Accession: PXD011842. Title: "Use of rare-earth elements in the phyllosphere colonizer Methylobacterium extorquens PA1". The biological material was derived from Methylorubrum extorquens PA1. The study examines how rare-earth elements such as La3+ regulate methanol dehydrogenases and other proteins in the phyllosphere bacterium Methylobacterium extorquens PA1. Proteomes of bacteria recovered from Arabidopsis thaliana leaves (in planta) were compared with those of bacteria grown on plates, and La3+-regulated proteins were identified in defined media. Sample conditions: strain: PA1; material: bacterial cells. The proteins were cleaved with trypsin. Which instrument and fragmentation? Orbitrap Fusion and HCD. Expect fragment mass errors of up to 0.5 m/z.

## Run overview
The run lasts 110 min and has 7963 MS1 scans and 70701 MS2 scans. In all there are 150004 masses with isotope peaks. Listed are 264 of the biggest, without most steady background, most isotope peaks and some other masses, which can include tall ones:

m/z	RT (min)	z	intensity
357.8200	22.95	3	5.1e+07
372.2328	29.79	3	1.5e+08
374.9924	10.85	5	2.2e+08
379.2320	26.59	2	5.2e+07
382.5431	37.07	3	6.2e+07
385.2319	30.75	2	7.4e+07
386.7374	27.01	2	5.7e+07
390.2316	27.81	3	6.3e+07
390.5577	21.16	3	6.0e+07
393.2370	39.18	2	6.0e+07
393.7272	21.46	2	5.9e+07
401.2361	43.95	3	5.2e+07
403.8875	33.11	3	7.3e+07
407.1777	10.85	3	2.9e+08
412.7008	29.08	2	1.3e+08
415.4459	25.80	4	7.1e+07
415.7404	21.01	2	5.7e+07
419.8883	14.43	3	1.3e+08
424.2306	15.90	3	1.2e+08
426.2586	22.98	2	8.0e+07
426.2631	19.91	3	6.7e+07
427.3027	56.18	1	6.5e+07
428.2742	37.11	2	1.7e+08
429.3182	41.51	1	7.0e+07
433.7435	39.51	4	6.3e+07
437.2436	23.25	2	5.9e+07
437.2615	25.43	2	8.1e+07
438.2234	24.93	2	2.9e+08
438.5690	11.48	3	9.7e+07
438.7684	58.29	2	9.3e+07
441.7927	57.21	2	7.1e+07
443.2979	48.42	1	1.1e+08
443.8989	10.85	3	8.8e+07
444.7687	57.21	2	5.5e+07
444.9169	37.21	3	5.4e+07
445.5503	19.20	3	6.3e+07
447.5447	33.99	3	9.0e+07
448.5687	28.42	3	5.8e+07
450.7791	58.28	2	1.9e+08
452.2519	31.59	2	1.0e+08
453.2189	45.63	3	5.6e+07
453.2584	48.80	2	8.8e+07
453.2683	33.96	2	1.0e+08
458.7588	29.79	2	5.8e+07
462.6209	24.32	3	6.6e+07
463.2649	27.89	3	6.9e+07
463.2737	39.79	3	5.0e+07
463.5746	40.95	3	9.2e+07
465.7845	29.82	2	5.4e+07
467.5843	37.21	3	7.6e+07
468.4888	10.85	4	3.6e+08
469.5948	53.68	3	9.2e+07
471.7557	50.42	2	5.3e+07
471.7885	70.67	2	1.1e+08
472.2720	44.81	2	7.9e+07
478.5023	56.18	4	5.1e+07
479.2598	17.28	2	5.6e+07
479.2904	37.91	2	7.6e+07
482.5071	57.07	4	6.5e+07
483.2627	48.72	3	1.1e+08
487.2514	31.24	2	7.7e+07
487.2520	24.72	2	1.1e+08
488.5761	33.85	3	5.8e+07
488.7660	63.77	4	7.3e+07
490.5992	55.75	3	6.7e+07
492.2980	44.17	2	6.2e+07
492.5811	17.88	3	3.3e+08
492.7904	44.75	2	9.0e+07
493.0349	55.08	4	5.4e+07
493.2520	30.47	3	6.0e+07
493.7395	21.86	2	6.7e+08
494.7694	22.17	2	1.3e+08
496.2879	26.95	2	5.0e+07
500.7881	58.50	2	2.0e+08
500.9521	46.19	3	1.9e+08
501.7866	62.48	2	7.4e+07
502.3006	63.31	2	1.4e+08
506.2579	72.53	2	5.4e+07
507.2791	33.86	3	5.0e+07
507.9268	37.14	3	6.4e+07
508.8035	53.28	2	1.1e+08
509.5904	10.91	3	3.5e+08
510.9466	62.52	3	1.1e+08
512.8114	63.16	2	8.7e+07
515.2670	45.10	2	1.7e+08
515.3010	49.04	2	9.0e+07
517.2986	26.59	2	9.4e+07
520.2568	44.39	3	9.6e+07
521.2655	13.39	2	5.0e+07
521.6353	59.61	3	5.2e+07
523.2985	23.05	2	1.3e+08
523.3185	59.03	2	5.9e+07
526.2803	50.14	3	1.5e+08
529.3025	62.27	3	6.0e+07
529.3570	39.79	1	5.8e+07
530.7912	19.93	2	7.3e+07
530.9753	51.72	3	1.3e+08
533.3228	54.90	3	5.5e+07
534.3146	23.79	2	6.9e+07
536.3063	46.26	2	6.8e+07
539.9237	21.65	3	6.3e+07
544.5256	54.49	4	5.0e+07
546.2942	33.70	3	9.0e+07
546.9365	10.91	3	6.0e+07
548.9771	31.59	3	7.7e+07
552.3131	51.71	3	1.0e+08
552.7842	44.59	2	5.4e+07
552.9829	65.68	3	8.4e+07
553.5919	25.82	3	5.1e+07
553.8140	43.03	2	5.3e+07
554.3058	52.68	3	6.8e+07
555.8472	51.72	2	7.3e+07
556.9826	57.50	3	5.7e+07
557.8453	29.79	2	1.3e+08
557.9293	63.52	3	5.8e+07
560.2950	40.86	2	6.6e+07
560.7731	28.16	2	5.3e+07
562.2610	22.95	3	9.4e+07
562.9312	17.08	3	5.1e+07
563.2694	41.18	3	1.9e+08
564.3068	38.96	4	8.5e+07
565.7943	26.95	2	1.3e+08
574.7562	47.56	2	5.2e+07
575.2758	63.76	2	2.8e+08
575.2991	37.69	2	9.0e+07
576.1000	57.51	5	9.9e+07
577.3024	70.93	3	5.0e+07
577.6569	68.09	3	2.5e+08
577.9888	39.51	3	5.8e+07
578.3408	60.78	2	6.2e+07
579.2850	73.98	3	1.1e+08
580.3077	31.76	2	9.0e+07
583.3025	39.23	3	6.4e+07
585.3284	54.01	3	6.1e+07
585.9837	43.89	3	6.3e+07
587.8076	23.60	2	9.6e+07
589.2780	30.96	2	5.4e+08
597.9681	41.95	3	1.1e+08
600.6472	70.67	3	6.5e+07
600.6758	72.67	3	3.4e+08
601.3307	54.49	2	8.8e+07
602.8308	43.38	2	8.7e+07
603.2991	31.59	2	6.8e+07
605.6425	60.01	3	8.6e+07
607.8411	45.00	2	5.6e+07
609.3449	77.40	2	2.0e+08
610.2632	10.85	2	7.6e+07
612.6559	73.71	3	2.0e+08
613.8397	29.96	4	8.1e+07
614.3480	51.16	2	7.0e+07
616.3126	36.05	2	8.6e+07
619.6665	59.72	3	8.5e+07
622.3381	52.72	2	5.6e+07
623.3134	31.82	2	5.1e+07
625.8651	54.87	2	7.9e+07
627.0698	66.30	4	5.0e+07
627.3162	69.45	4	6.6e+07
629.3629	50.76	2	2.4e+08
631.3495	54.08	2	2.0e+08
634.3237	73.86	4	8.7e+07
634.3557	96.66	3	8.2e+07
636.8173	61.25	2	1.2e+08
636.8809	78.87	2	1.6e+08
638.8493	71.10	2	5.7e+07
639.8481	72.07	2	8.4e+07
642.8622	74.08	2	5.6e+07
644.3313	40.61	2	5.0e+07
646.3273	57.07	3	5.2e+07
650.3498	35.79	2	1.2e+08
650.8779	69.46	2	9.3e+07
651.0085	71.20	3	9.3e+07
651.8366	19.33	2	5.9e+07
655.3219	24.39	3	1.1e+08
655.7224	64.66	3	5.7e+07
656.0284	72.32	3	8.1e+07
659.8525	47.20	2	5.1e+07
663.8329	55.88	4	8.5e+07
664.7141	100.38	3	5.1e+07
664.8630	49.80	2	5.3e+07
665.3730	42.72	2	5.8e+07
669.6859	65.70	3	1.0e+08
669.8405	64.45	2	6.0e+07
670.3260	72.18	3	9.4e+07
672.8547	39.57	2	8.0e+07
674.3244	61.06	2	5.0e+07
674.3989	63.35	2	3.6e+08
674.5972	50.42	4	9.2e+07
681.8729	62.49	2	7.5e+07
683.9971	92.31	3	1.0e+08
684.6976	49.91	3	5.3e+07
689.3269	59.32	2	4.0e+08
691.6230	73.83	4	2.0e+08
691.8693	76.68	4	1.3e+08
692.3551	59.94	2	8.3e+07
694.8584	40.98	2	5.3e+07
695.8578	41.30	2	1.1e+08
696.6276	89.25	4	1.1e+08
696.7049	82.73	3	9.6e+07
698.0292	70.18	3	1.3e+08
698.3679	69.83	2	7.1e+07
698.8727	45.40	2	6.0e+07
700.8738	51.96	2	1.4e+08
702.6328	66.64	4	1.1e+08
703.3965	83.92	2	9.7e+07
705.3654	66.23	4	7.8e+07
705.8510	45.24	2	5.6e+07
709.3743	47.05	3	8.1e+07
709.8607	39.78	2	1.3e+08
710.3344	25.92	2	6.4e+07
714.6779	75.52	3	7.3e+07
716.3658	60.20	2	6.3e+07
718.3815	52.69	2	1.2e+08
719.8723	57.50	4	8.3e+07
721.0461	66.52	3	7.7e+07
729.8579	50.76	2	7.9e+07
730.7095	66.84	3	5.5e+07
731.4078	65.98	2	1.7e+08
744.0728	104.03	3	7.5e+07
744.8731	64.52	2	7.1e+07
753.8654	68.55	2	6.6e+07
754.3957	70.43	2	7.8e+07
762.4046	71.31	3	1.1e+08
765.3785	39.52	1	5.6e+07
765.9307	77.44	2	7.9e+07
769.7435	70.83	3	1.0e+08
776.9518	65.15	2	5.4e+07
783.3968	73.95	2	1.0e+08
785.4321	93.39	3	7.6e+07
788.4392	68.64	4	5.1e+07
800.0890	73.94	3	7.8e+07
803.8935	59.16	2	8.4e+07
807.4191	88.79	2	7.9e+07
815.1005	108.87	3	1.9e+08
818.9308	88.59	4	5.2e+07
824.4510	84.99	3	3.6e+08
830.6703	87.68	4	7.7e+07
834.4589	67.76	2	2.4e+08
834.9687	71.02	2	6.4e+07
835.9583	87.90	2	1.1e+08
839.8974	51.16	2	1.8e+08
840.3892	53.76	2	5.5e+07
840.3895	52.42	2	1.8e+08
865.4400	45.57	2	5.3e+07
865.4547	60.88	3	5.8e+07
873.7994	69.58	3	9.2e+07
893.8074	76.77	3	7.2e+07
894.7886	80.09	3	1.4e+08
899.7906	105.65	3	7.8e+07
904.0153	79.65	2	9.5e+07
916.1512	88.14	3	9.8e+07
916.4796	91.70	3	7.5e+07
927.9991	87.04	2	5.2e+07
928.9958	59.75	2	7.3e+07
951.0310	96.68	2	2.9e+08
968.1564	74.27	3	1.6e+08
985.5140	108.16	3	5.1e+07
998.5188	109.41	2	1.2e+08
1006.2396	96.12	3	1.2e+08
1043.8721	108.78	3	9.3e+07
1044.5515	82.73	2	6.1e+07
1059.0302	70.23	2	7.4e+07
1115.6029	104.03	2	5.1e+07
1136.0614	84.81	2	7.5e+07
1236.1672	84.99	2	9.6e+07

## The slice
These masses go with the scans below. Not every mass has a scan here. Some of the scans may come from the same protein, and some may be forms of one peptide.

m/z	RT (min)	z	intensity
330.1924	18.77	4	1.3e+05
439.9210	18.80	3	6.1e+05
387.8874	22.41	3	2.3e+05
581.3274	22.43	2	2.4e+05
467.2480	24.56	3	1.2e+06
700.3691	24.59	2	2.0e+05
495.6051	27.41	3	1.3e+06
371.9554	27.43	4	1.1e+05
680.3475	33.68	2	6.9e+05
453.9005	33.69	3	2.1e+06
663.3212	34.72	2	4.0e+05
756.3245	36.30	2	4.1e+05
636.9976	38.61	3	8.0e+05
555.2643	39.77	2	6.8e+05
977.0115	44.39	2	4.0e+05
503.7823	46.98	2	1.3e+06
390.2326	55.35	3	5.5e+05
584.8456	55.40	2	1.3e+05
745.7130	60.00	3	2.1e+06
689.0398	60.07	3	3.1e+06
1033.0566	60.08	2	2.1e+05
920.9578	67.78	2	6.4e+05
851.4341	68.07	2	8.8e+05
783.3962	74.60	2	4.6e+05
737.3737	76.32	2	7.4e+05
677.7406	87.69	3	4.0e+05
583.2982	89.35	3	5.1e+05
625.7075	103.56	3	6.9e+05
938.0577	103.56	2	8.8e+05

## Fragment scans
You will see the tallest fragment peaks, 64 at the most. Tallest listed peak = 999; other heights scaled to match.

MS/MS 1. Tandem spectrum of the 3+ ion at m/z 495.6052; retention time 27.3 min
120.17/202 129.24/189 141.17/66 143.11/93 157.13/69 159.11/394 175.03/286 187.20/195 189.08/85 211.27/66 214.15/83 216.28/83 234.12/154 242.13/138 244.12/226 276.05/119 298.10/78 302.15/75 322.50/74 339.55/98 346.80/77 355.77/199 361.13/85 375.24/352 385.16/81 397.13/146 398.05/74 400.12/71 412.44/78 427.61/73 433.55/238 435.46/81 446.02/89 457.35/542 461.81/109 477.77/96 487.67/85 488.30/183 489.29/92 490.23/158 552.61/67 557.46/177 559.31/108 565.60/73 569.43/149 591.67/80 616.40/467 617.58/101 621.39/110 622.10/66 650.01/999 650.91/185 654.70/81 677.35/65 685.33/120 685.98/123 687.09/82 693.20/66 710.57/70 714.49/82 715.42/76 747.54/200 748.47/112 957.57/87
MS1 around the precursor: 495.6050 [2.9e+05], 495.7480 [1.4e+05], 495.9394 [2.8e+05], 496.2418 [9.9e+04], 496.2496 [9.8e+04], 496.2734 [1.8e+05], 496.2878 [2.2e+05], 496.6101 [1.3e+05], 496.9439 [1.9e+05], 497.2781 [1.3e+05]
Candidate: DAGKRPIMGAIAER - confident, 99%
Peaks accounted for: 175.03 y1; 375.24 y3; 488.30 y4; 559.31 y5; 616.40 y6; 747.54 y7; 957.57 y9; 557.46 y10^2; 621.39 y11^2; 650.01 y12^2; 685.33 y13^2; 457.35 y13^3; 187.20 b2; 244.12 b3; 435.46 b8^2; 157.13 y1-H2O; 159.11 a2; 617.58 y6+i; 748.47 y7+i

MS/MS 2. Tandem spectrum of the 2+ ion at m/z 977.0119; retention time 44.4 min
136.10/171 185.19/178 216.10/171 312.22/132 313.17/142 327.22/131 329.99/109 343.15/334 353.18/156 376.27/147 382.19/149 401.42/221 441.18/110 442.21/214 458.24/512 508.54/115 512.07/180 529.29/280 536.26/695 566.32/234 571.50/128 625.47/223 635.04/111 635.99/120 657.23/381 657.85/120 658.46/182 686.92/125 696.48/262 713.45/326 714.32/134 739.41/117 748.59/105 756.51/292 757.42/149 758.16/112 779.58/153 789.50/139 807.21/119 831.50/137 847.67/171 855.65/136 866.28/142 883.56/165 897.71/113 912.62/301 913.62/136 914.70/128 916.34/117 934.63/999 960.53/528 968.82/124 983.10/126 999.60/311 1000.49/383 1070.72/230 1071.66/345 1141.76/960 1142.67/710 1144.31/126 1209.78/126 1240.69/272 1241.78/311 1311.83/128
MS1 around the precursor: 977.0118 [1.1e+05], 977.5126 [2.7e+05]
Candidate: ALQSQNAVAASGVVQAGPER - confident, 99%
Peaks accounted for: 401.42 y3; 458.24 y4; 529.29 y5; 657.23 y6; 756.51 y7; 855.65 y8; 912.62 y9; 999.60 y10; 1070.72 y11; 536.26 y11^2; 1141.76 y12; 571.50 y12^2; 1240.69 y13; 1311.83 y14; 185.19 b2; 313.17 b3; 713.45 b7; 883.56 b9; 739.41 y7-NH3; 382.19 b4-H2O; 625.47 b6-NH3; 696.48 b7-NH3; 714.32 b7+i; 757.42 y7+i; 913.62 y9+i; 1142.67 y12+i

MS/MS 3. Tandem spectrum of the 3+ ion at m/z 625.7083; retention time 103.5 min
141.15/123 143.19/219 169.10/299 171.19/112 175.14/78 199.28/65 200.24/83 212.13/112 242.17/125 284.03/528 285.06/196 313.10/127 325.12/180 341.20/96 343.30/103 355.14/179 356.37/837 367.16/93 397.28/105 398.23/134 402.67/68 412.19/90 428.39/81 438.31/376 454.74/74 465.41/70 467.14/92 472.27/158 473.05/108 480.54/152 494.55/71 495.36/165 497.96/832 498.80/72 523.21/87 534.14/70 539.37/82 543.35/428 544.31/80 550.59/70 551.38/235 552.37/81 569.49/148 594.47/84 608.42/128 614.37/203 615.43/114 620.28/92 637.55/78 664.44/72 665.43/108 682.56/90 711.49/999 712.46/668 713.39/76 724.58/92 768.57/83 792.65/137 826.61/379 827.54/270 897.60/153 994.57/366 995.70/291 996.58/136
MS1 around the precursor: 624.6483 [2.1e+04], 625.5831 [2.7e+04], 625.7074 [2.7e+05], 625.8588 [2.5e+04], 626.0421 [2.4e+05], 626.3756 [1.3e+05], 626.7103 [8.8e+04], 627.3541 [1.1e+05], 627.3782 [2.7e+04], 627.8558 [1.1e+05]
Candidate: GLATILLGAAPADPAAAILR - confident, 99%
Peaks accounted for: 175.14 y1; 472.27 y4; 543.35 y5; 614.37 y6; 711.49 y7; 356.37 y7^2; 826.61 y8; 897.60 y9; 994.57 y10; 497.96 y10^2; 171.19 b2; 242.17 b3; 343.30 b4; 569.49 b6; 682.56 b7; 325.12 b4-H2O; 438.31 b5-H2O; 551.38 b6-H2O; 664.44 b7-H2O; 143.19 a2; 544.31 y5+i; 552.37 b6-H2O+i; 995.70 y10+i

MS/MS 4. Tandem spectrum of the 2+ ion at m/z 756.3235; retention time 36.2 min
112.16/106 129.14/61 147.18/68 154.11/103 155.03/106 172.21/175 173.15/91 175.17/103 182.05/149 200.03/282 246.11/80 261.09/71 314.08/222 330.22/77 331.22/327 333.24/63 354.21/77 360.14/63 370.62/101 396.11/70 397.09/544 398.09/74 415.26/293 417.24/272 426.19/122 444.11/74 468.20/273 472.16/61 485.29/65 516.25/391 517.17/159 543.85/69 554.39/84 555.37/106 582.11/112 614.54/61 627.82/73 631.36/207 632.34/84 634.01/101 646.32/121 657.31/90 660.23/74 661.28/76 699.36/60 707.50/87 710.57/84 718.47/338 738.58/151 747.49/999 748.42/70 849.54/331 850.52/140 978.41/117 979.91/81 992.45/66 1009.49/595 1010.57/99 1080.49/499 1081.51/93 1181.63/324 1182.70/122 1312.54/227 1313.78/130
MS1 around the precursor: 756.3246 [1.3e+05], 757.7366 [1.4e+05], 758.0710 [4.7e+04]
Candidate: QAMTAC[+57.0215]MSDVGNAR - confident, 99%
Peaks accounted for: 175.17 y1; 246.11 y2; 360.14 y3; 417.24 y4; 516.25 y5; 631.36 y6; 718.47 y7; 849.54 y8; 1009.49 y9; 1080.49 y10; 1181.63 y11; 1312.54 y12; 200.03 b2; 331.22 b3; 992.45 y9-NH3; 182.05 b2-H2O; 314.08 b3-NH3; 415.26 b4-NH3; 485.29 b5-H2O; 646.32 b6-NH3; 978.41 b9-H2O; 172.21 a2; 747.49 prec-H2O^2; 517.17 y5+i; 632.34 y6+i; 850.52 y8+i; 1010.57 y9+i; 1081.51 y10+i; 1182.70 y11+i

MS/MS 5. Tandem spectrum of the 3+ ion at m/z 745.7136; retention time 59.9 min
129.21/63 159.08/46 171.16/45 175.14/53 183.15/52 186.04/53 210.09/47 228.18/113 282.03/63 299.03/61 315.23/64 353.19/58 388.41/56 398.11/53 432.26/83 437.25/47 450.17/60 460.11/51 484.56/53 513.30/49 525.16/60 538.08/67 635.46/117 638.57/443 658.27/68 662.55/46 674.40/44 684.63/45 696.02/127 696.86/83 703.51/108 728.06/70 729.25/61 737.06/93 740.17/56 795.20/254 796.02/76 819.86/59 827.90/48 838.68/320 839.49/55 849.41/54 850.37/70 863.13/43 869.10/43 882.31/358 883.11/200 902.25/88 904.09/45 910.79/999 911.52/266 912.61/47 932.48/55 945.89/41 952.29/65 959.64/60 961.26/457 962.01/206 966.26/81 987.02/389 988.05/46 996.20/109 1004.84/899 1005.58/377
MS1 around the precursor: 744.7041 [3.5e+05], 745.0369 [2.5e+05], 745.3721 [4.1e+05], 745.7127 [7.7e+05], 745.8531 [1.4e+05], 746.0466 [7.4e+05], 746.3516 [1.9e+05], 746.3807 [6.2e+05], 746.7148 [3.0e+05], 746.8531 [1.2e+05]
Candidate: GAVSTGSSVVDSLGTRVESAAER - confident, 99%
Peaks accounted for: 175.14 y1; 638.57 y12^2; 696.02 y13^2; 795.20 y15^2; 838.68 y16^2; 882.31 y17^2; 910.79 y18^2; 961.26 y19^2; 1004.84 y20^2; 703.51 y21^3; 129.21 b2; 228.18 b3; 315.23 b4; 966.26 b21^2; 210.09 b3-H2O

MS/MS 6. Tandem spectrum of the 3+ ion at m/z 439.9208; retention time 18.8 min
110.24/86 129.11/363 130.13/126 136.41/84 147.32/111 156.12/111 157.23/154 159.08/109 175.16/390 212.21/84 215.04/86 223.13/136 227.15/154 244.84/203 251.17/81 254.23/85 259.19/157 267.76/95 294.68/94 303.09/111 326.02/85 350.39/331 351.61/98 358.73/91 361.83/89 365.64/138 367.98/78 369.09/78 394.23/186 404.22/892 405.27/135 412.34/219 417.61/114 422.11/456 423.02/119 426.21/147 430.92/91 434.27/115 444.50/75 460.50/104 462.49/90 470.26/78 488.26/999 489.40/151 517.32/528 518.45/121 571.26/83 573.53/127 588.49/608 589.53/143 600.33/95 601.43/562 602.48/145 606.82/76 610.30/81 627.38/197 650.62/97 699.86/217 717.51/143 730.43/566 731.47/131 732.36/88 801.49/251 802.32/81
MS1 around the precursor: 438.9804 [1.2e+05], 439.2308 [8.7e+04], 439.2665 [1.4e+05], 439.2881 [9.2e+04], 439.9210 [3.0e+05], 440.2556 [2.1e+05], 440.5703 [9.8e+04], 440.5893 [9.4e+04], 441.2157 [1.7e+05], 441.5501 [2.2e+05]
Candidate: TRTEIEAITKR - confident, 99%
Peaks accounted for: 175.16 y1; 404.22 y3; 517.32 y4; 259.19 y4^2; 588.49 y5; 294.68 y5^2; 717.51 y6; 488.26 b4; 244.84 b4^2; 601.43 b5; 730.43 b6; 365.64 b6^2; 801.49 b7; 350.39 y6-H2O^2; 470.26 b4-H2O; 434.27 prec-H2O^3; 405.27 y3+i; 489.40 b4+i; 518.45 y4+i; 589.53 y5+i; 602.48 b5+i; 731.47 b6+i; 802.32 b7+i

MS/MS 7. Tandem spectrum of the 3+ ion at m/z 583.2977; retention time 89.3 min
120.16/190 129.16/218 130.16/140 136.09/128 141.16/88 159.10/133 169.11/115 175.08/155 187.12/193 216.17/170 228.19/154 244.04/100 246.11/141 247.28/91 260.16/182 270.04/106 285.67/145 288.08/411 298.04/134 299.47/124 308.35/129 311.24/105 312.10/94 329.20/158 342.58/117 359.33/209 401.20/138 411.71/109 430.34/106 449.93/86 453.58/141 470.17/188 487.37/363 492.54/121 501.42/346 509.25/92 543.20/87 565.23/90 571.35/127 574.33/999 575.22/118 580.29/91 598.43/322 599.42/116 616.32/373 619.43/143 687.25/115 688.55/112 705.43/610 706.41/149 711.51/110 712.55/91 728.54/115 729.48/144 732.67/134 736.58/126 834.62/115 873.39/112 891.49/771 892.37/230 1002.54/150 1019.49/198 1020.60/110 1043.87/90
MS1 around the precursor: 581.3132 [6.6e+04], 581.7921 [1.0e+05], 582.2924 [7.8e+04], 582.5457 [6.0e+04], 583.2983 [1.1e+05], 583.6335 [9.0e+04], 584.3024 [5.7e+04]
Candidate: TWLNTLQGEMSQIAR - confident, 99%
Peaks accounted for: 175.08 y1; 246.11 y2; 359.33 y3; 487.37 y4; 574.33 y5; 705.43 y6; 891.49 y8; 1019.49 y9; 288.08 b2; 401.20 b3; 616.32 b5; 729.48 b6; 228.19 y2-H2O; 1002.54 y9-NH3; 501.42 y9-H2O^2; 598.43 b5-H2O; 260.16 a2; 159.10 imm. W; 575.22 y5+i; 599.42 b5-H2O+i; 706.41 y6+i; 892.37 y8+i; 1020.60 y9+i

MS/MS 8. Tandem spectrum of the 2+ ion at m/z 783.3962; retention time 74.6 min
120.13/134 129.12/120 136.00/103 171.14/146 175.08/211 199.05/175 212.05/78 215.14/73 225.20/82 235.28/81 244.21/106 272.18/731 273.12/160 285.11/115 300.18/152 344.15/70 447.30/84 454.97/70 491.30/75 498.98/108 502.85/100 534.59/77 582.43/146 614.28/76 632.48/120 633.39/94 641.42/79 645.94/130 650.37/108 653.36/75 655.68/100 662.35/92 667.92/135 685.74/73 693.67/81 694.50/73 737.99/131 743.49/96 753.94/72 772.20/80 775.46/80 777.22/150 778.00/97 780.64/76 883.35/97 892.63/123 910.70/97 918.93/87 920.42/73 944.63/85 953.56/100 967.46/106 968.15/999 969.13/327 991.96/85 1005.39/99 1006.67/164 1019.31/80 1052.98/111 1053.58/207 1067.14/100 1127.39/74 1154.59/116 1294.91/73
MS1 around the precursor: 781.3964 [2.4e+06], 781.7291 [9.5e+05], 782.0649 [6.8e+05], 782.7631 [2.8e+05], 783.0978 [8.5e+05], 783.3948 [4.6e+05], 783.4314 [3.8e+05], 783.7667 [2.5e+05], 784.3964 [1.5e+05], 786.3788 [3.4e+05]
Candidate: not identified

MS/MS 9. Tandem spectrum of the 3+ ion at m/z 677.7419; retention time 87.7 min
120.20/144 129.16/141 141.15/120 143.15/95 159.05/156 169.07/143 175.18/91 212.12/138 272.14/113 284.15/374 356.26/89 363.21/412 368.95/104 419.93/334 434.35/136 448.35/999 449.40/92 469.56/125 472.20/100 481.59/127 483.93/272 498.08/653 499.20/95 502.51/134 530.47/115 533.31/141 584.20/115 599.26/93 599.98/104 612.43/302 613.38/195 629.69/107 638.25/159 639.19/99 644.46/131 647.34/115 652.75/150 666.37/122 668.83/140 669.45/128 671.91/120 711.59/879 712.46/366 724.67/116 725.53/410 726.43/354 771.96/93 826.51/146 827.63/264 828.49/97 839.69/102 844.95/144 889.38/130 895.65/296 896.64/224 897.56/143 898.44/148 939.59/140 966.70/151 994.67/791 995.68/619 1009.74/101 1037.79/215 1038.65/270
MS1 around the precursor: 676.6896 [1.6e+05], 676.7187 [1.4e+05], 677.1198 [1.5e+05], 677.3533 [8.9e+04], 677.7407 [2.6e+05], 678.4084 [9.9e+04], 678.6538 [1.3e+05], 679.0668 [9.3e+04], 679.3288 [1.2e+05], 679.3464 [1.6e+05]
Relative to scan 3, the neutral mass is about 156.10 Da heavier. Recurring here: that scan's y1, y7, y7^2, y8, y9, y10 and y10^2. Shifted by that mass: that scan's b6 to 725.53 (b7 here).
Candidate: RGLATILLGAAPADPAAAILR - confident, 99%
Peaks accounted for: 175.18 y1; 711.59 y7; 356.26 y7^2; 826.51 y8; 897.56 y9; 994.67 y10; 498.08 y10^2; 533.31 y11^2; 612.43 b6; 725.53 b7; 363.21 b7^2; 419.93 b8^2; 895.65 b9; 448.35 b9^2; 966.70 b10; 483.93 b10^2; 1037.79 b11; 129.16 a1; 671.91 prec-H2O^3; 712.46 y7+i; 995.68 y10+i

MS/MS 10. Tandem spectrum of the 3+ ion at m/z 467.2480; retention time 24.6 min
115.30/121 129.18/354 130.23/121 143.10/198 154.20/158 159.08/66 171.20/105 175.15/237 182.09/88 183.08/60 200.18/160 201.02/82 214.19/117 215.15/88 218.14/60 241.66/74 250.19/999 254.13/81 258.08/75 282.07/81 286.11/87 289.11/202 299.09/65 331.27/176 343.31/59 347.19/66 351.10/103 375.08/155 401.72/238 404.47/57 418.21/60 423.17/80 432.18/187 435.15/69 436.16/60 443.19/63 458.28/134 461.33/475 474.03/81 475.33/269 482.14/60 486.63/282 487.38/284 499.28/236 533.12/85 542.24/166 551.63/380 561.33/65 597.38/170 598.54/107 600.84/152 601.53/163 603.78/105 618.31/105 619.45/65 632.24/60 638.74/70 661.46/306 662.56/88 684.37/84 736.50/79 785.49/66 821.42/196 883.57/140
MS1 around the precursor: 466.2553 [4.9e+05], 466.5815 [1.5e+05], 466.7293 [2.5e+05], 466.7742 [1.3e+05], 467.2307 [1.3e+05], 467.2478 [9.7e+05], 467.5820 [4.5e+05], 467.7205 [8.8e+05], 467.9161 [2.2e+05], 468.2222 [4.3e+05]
Candidate: QAVEGLTSDPARR - confident, 99%
Peaks accounted for: 175.15 y1; 331.27 y2; 499.28 y4; 250.19 y4^2; 351.10 y6^2; 401.72 y7^2; 458.28 y8^2; 551.63 y10^2; 600.84 y11^2; 200.18 b2; 299.09 b3; 597.38 y5-NH3; 785.49 y7-NH3; 182.09 b2-H2O; 461.33 prec-H2O^3

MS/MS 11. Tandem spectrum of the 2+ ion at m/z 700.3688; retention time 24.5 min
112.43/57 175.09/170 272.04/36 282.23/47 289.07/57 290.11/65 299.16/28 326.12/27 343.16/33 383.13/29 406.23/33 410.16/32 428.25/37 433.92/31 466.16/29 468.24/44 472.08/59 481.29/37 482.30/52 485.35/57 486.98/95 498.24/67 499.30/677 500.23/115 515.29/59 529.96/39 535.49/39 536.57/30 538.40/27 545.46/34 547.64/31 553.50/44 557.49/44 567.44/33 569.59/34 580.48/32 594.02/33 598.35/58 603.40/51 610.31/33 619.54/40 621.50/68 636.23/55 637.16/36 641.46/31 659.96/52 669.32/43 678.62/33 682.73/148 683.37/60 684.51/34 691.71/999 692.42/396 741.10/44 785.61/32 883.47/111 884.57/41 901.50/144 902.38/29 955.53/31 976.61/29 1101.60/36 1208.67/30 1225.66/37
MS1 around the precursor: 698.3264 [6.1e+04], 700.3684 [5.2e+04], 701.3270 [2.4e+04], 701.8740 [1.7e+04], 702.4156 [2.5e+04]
The same neutral mass as scan 10, at another charge and at about the same time. Shared peaks include that scan's b3, y1 and y4.
Candidate: QAVEGLTSDPARR - confident, 99%
Peaks accounted for: 175.09 y1; 499.30 y4; 486.98 y9^2; 1101.60 y10; 299.16 b3; 428.25 b4; 485.35 b5; 598.35 b6; 901.50 b9; 1225.66 b12; 481.29 y4-H2O; 482.30 y4-NH3; 683.37 y6-H2O; 955.53 y9-NH3; 282.23 b3-NH3; 410.16 b4-H2O; 468.24 b5-NH3; 580.48 b6-H2O; 883.47 b9-H2O; 1208.67 b12-NH3; 691.71 prec-H2O^2; 500.23 y4+i; 902.38 b9+i

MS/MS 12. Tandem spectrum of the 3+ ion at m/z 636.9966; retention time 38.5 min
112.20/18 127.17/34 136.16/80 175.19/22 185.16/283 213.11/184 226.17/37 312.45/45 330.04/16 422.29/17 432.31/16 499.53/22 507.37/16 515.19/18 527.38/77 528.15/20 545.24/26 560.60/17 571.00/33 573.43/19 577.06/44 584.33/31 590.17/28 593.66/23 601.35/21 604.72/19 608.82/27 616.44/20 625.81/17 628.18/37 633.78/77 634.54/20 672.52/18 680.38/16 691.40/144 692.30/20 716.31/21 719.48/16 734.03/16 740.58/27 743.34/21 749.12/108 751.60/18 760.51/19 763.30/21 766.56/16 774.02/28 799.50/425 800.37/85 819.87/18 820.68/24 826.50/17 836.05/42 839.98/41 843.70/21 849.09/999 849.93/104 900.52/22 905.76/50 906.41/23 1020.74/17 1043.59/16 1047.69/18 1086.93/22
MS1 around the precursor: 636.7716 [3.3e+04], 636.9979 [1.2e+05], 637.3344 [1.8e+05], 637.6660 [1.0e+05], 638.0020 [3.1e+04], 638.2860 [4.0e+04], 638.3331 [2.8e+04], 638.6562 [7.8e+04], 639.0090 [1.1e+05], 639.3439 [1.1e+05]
Candidate: VIVTDDNPRNEEPAAIR - confident, 99%
Peaks accounted for: 175.19 y1; 527.38 y5; 577.06 y10^2; 633.78 y11^2; 691.40 y12^2; 749.12 y13^2; 799.50 y14^2; 849.09 y15^2; 905.76 y16^2; 213.11 b2; 312.45 b3; 839.98 y15-H2O^2; 185.16 a2

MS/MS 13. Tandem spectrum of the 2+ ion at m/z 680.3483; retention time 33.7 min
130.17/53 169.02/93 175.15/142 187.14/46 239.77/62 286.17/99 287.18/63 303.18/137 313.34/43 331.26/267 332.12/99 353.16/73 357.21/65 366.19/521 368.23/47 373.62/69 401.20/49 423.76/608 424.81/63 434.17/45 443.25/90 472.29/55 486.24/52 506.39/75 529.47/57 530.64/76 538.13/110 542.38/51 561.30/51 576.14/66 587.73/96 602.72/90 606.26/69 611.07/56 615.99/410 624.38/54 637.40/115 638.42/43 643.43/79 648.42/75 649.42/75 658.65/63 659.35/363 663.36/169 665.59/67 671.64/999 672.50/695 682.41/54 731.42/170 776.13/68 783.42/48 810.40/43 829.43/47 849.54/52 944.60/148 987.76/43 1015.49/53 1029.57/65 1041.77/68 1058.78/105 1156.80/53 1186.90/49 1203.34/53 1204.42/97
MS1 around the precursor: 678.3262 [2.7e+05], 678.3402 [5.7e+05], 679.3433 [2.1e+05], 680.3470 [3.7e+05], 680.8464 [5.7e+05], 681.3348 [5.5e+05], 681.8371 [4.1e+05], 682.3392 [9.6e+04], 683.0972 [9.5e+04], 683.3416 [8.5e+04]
Candidate: EGVLDDATVERR - confident, 99%
Peaks accounted for: 175.15 y1; 331.26 y2; 731.42 y6; 366.19 y6^2; 423.76 y7^2; 538.13 y9^2; 587.73 y10^2; 615.99 y11^2; 187.14 b2; 286.17 b3; 1029.57 b10; 313.34 y2-H2O; 443.25 y3-NH3; 542.38 y4-NH3; 643.43 y5-NH3; 829.43 y7-NH3; 944.60 y8-NH3; 169.02 b2-H2O; 682.41 b7-H2O; 783.42 b8-H2O; 486.24 a5; 671.64 prec-H2O^2

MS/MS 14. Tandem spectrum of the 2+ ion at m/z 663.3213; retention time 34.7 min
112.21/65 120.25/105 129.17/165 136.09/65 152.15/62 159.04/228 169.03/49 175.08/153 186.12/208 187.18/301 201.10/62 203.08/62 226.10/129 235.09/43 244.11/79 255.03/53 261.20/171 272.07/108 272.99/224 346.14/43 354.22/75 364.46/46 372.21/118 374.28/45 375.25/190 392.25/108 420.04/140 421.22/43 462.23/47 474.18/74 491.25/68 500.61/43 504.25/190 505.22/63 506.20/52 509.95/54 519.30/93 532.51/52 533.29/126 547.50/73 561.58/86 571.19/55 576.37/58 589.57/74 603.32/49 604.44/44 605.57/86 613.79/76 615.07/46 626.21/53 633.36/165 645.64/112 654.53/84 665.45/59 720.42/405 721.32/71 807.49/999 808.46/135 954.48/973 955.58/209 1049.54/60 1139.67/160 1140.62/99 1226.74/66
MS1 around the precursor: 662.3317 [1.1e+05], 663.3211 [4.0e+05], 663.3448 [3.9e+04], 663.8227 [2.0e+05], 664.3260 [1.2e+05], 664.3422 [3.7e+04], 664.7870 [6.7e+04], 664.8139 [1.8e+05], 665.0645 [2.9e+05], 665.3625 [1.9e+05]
Candidate: VSGQFSSEESLR - confident, 99%
Peaks accounted for: 175.08 y1; 375.25 y3; 504.25 y4; 633.36 y5; 720.42 y6; 807.49 y7; 954.48 y8; 1139.67 y10; 1226.74 y11; 613.79 y11^2; 187.18 b2; 244.11 b3; 372.21 b4; 519.30 b5; 169.03 b2-H2O; 226.10 b3-H2O; 354.22 b4-H2O; 159.04 a2; 491.25 a5; 665.45 a7; 654.53 prec-H2O^2; 120.25 imm. F; 505.22 y4+i; 721.32 y6+i; 808.46 y7+i; 955.58 y8+i; 1140.62 y10+i

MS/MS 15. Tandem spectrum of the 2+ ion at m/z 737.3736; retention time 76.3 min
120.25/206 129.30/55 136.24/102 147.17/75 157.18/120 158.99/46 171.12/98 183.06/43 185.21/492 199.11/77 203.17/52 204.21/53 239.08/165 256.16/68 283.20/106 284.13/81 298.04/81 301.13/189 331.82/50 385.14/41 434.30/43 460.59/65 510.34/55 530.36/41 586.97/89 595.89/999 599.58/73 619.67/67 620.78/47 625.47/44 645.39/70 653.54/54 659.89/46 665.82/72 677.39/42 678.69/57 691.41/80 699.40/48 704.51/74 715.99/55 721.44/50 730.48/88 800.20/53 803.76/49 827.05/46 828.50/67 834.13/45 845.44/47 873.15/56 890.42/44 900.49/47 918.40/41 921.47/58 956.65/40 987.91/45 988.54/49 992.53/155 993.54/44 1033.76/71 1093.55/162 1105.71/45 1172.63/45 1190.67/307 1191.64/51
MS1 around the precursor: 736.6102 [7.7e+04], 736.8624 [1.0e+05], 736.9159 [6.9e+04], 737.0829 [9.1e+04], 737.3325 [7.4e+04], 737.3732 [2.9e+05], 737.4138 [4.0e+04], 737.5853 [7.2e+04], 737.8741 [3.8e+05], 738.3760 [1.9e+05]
Candidate: LAVPTFDWNEPGK - confident, 99%
Peaks accounted for: 147.17 y1; 204.21 y2; 301.13 y3; 730.48 y6; 845.44 y7; 992.53 y8; 1093.55 y9; 1190.67 y10; 595.89 y10^2; 645.39 y11^2; 185.21 b2; 283.20 y3-H2O; 828.50 y7-NH3; 1172.63 y10-H2O; 586.97 y10-H2O^2; 157.18 a2; 120.25 imm. F; 993.54 y8+i; 1191.64 y10+i

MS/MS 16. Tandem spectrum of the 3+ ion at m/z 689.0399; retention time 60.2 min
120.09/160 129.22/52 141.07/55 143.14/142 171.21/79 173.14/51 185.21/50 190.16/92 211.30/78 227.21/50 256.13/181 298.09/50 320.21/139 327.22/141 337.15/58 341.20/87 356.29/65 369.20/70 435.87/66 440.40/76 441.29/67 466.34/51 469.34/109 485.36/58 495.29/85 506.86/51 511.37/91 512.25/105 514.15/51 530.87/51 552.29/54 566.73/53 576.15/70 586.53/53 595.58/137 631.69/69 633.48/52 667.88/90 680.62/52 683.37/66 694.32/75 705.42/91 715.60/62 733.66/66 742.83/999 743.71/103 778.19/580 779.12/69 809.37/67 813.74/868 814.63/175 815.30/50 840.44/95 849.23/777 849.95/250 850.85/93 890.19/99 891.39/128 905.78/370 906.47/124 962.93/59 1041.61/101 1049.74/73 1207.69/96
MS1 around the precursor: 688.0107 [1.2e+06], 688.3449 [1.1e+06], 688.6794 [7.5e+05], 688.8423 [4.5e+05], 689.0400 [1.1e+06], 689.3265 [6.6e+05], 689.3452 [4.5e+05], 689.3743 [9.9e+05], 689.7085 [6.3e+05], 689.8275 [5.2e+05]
Candidate: AAILAAAPGAEEIGDRAEAIR - probable, 90%
Peaks accounted for: 715.60 y6; 742.83 y14^2; 495.29 y14^3; 778.19 y15^2; 813.74 y16^2; 849.23 y17^2; 905.78 y18^2; 143.14 b2; 256.13 b3; 369.20 b4; 440.40 b5; 511.37 b6; 341.20 y3-H2O or a4

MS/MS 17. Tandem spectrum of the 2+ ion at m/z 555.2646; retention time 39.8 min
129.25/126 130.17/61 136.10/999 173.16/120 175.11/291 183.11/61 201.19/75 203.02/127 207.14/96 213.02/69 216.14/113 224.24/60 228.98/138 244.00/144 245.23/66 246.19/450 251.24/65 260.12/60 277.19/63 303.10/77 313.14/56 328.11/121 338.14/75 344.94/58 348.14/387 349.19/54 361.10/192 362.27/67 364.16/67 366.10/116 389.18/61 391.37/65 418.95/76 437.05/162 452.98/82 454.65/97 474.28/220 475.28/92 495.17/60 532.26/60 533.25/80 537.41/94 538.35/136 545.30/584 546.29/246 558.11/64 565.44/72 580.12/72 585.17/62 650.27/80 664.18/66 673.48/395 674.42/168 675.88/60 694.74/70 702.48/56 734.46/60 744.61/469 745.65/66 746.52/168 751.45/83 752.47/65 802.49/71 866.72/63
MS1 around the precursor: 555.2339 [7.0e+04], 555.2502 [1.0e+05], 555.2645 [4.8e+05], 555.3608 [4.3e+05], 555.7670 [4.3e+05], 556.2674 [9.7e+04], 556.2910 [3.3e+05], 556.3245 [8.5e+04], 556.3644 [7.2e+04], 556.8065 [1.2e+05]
Candidate: DSYAQALDAR - confident, 99%
Peaks accounted for: 246.19 y2; 361.10 y3; 474.28 y4; 545.30 y5; 673.48 y6; 744.61 y7; 203.02 b2; 366.10 b3; 437.05 b4; 348.14 b3-H2O; 338.14 a3; 175.11 y1 or a2; 136.10 imm. Y; 362.27 y3+i; 475.28 y4+i; 674.42 y6+i; 745.65 y7+i

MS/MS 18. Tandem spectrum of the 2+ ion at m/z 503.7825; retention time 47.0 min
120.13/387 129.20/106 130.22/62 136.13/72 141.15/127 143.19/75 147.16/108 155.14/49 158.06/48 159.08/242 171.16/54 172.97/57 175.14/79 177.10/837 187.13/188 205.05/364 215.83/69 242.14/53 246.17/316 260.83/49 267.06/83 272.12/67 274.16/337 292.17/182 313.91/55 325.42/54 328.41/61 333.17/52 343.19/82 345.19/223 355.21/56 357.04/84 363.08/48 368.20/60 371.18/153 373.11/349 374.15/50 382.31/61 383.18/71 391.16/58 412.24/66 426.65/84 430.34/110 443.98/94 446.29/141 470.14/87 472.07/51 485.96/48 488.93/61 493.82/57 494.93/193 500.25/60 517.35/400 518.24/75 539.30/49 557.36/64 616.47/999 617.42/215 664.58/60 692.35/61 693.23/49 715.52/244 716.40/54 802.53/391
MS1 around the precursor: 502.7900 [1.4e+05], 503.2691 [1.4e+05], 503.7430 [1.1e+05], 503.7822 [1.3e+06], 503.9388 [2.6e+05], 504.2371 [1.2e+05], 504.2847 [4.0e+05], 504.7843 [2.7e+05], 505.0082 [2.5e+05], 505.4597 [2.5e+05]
Candidate: GFSVVAAEVK - confident, 99%
Peaks accounted for: 147.16 y1; 246.17 y2; 446.29 y4; 517.35 y5; 616.47 y6; 715.52 y7; 802.53 y8; 205.05 b2; 292.17 b3; 391.16 b4; 129.20 y1-H2O; 187.13 b2-H2O; 274.16 b3-H2O; 177.10 a2; 494.93 prec-H2O^2; 120.13 imm. F; 518.24 y5+i; 617.42 y6+i; 716.40 y7+i

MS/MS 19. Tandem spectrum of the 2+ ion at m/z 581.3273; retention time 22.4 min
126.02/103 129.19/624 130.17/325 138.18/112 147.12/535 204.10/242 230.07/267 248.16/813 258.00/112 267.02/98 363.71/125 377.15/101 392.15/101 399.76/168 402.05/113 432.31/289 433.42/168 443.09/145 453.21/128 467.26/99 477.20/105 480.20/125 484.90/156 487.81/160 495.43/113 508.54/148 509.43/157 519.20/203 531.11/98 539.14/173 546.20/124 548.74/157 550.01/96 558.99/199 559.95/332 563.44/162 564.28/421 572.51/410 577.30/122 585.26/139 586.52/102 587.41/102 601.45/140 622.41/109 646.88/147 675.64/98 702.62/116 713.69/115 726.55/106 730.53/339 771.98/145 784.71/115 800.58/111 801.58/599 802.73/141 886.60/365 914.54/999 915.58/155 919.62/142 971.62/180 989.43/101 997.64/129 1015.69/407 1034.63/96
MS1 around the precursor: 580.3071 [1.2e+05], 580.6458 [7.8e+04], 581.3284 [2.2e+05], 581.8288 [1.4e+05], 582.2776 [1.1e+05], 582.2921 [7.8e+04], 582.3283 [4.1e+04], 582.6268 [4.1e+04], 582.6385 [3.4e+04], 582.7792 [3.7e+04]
Compared with scan 6, the neutral mass is about 156.10 Da lighter. The peaks in common include that scan's b5, b6 and b7. Shifted by that mass: scan 6's y3 to 248.16 (y2 here), y5 to 432.31 (y4 here).
Candidate: TRTEIEAITK - confident, 99%
Peaks accounted for: 147.12 y1; 248.16 y2; 432.31 y4; 531.11 y9^2; 258.00 b2; 601.45 b5; 730.53 b6; 801.58 b7; 914.54 b8; 1015.69 b9; 129.19 y1-H2O; 997.64 b9-H2O; 230.07 a2 or y2-H2O; 572.51 prec-H2O^2; 802.73 b7+i; 915.58 b8+i

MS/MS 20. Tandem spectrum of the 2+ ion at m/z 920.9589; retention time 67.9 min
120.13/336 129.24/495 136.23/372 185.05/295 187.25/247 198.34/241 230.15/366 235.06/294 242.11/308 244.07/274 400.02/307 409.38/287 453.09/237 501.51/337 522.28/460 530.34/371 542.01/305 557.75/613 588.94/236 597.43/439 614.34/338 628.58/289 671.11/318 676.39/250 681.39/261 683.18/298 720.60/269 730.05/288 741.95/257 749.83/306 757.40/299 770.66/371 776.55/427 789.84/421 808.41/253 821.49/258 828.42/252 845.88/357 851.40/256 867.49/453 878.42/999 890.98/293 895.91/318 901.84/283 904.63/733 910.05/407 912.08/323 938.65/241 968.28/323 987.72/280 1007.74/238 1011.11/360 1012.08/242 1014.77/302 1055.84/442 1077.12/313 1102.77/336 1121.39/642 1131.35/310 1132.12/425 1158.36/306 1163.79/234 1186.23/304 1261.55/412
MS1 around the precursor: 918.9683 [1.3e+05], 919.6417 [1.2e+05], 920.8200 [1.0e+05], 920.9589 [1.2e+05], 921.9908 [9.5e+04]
Candidate: no peptide assigned

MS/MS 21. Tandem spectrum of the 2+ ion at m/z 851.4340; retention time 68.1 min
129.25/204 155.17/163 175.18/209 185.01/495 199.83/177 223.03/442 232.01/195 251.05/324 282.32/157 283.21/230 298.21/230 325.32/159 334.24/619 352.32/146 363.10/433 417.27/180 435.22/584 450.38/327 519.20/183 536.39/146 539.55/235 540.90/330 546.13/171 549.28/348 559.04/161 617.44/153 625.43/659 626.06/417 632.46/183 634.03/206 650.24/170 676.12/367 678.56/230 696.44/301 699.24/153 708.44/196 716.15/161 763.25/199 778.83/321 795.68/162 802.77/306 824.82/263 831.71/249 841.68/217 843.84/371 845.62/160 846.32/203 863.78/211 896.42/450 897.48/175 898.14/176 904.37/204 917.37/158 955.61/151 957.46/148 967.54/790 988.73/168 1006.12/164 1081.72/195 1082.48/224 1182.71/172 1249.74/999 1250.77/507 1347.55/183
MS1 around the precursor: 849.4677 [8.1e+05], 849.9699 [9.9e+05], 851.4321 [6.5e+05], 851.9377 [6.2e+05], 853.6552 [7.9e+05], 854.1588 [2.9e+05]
Candidate: SYTTPGQATVFVQFR - confident, 99%
Peaks accounted for: 175.18 y1; 450.38 y3; 549.28 y4; 696.44 y5; 795.68 y6; 896.42 y7; 967.54 y8; 1249.74 y11; 625.43 y11^2; 676.12 y12^2; 251.05 b2; 352.32 b3; 334.24 b3-H2O; 435.22 b4-H2O; 223.03 a2; 897.48 y7+i; 1250.77 y11+i

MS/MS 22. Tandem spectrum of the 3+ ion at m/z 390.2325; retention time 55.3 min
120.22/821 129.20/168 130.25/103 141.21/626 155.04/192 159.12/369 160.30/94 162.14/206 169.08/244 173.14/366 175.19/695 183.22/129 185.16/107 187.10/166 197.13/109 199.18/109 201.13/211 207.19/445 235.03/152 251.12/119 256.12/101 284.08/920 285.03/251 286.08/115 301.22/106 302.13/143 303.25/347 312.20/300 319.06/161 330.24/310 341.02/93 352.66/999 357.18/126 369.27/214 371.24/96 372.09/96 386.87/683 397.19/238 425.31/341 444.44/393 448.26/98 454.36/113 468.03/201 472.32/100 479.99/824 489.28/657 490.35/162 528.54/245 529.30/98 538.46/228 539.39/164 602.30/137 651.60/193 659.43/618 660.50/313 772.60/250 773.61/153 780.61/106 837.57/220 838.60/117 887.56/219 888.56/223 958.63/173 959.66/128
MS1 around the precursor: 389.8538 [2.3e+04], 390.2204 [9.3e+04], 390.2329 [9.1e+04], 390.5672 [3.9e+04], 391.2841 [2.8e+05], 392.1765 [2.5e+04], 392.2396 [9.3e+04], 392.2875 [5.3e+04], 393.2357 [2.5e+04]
Candidate: LPADLGLWKR - confident, 99%
Peaks accounted for: 175.19 y1; 303.25 y2; 489.28 y3; 602.30 y4; 659.43 y5; 330.24 y5^2; 772.60 y6; 386.87 y6^2; 887.56 y7; 444.44 y7^2; 958.63 y8; 479.99 y8^2; 528.54 y9^2; 352.66 y9^3; 397.19 b4; 284.08 b6^2; 341.02 b7^2; 472.32 y3-NH3; 183.22 a2; 369.27 a4; 159.12 imm. W; 490.35 y3+i; 660.50 y5+i; 773.61 y6+i; 959.66 y8+i

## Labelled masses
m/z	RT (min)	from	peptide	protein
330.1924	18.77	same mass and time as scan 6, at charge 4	TRTEIEAITKR	Methyl-accepting transducer domain-containing protein (A0A2N9AQZ2)
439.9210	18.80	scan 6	TRTEIEAITKR	Methyl-accepting transducer domain-containing protein (A0A2N9AQZ2)
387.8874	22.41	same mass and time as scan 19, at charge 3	TRTEIEAITK	Methyl-accepting transducer domain-containing protein (A0A2N9AQZ2)
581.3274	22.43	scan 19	TRTEIEAITK	Methyl-accepting transducer domain-containing protein (A0A2N9AQZ2)
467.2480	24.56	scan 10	QAVEGLTSDPARR	Methyl-accepting transducer domain-containing protein (A0A2N9AQZ2)
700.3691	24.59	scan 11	QAVEGLTSDPARR	Methyl-accepting transducer domain-containing protein (A0A2N9AQZ2)
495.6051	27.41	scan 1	DAGKRPIMGAIAER	murE
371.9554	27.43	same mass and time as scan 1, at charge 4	DAGKRPIMGAIAER	murE
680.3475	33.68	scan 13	EGVLDDATVERR	4a-hydroxytetrahydrobiopterin dehydratase (A0A1S1PAU0)
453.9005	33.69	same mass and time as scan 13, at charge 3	EGVLDDATVERR	4a-hydroxytetrahydrobiopterin dehydratase (A0A1S1PAU0)
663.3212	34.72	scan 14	VSGQFSSEESLR	Efflux RND transporter permease subunit (A0AAX3WFM4)
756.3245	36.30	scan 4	QAMTAC[+57.0215]MSDVGNAR	Methyl-accepting transducer domain-containing protein (A0A2N9AQZ2)
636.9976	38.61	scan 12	VIVTDDNPRNEEPAAIR	murE
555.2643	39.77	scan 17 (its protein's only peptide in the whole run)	DSYAQALDAR	msrA (rests on one peptide)
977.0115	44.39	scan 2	ALQSQNAVAASGVVQAGPER	Efflux RND transporter permease subunit (A0AAX3WFM4)
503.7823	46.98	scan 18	GFSVVAAEVK	Methyl-accepting transducer domain-containing protein (A0A2N9AQZ2)
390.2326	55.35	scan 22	LPADLGLWKR	Methyl-accepting transducer domain-containing protein (A0A2N9AQZ2)
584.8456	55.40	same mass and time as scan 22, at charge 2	LPADLGLWKR	Methyl-accepting transducer domain-containing protein (A0A2N9AQZ2)
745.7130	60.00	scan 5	GAVSTGSSVVDSLGTRVESAAER	Methyl-accepting transducer domain-containing protein (A0A2N9AQZ2)
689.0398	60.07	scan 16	AAILAAAPGAEEIGDRAEAIR	murE
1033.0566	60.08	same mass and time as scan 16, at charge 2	AAILAAAPGAEEIGDRAEAIR	murE
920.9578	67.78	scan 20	not assigned	-
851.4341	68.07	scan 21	SYTTPGQATVFVQFR	Efflux RND transporter permease subunit (A0AAX3WFM4)
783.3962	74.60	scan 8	not assigned	-
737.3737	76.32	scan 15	LAVPTFDWNEPGK	Efflux RND transporter permease subunit (A0AAX3WFM4)
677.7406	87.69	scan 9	RGLATILLGAAPADPAAAILR	Methyl-accepting transducer domain-containing protein (A0A2N9AQZ2)
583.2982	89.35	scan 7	TWLNTLQGEMSQIAR	Methyl-accepting transducer domain-containing protein (A0A2N9AQZ2)
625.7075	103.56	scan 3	GLATILLGAAPADPAAAILR	Methyl-accepting transducer domain-containing protein (A0A2N9AQZ2)
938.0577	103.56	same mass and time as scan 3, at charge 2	GLATILLGAAPADPAAAILR	Methyl-accepting transducer domain-containing protein (A0A2N9AQZ2)

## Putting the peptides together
- Scans 1, 12 and 16: 3 peptides of UDP-N-acetylmuramoyl-L-alanyl-D-glutamate--2,6-diaminopimelate ligase (murE, A0AAX3WGY6, Methylorubrum extorquens). These scans cover residues 394-407 and 412-449 of its 496 residues.
- Scans 2, 14, 15 and 21: 4 peptides of Efflux RND transporter permease subunit (KEC54_24260, A0AAX3WFM4, Methylorubrum extorquens). These scans cover residues 85-99, 210-229, 234-245 and 691-703 of its 1020 residues.
- Scans 3, 4, 5, 6, 7, 9, 10, 11, 18, 19 and 22: 10 peptides of Methyl-accepting transducer domain-containing protein (TK0001_3164, A0A2N9AQZ2, Methylorubrum extorquens). These scans cover residues 137-150, 211-220, 235-249, 256-278, 317-327, 353-382 and 388-400 of its 457 residues.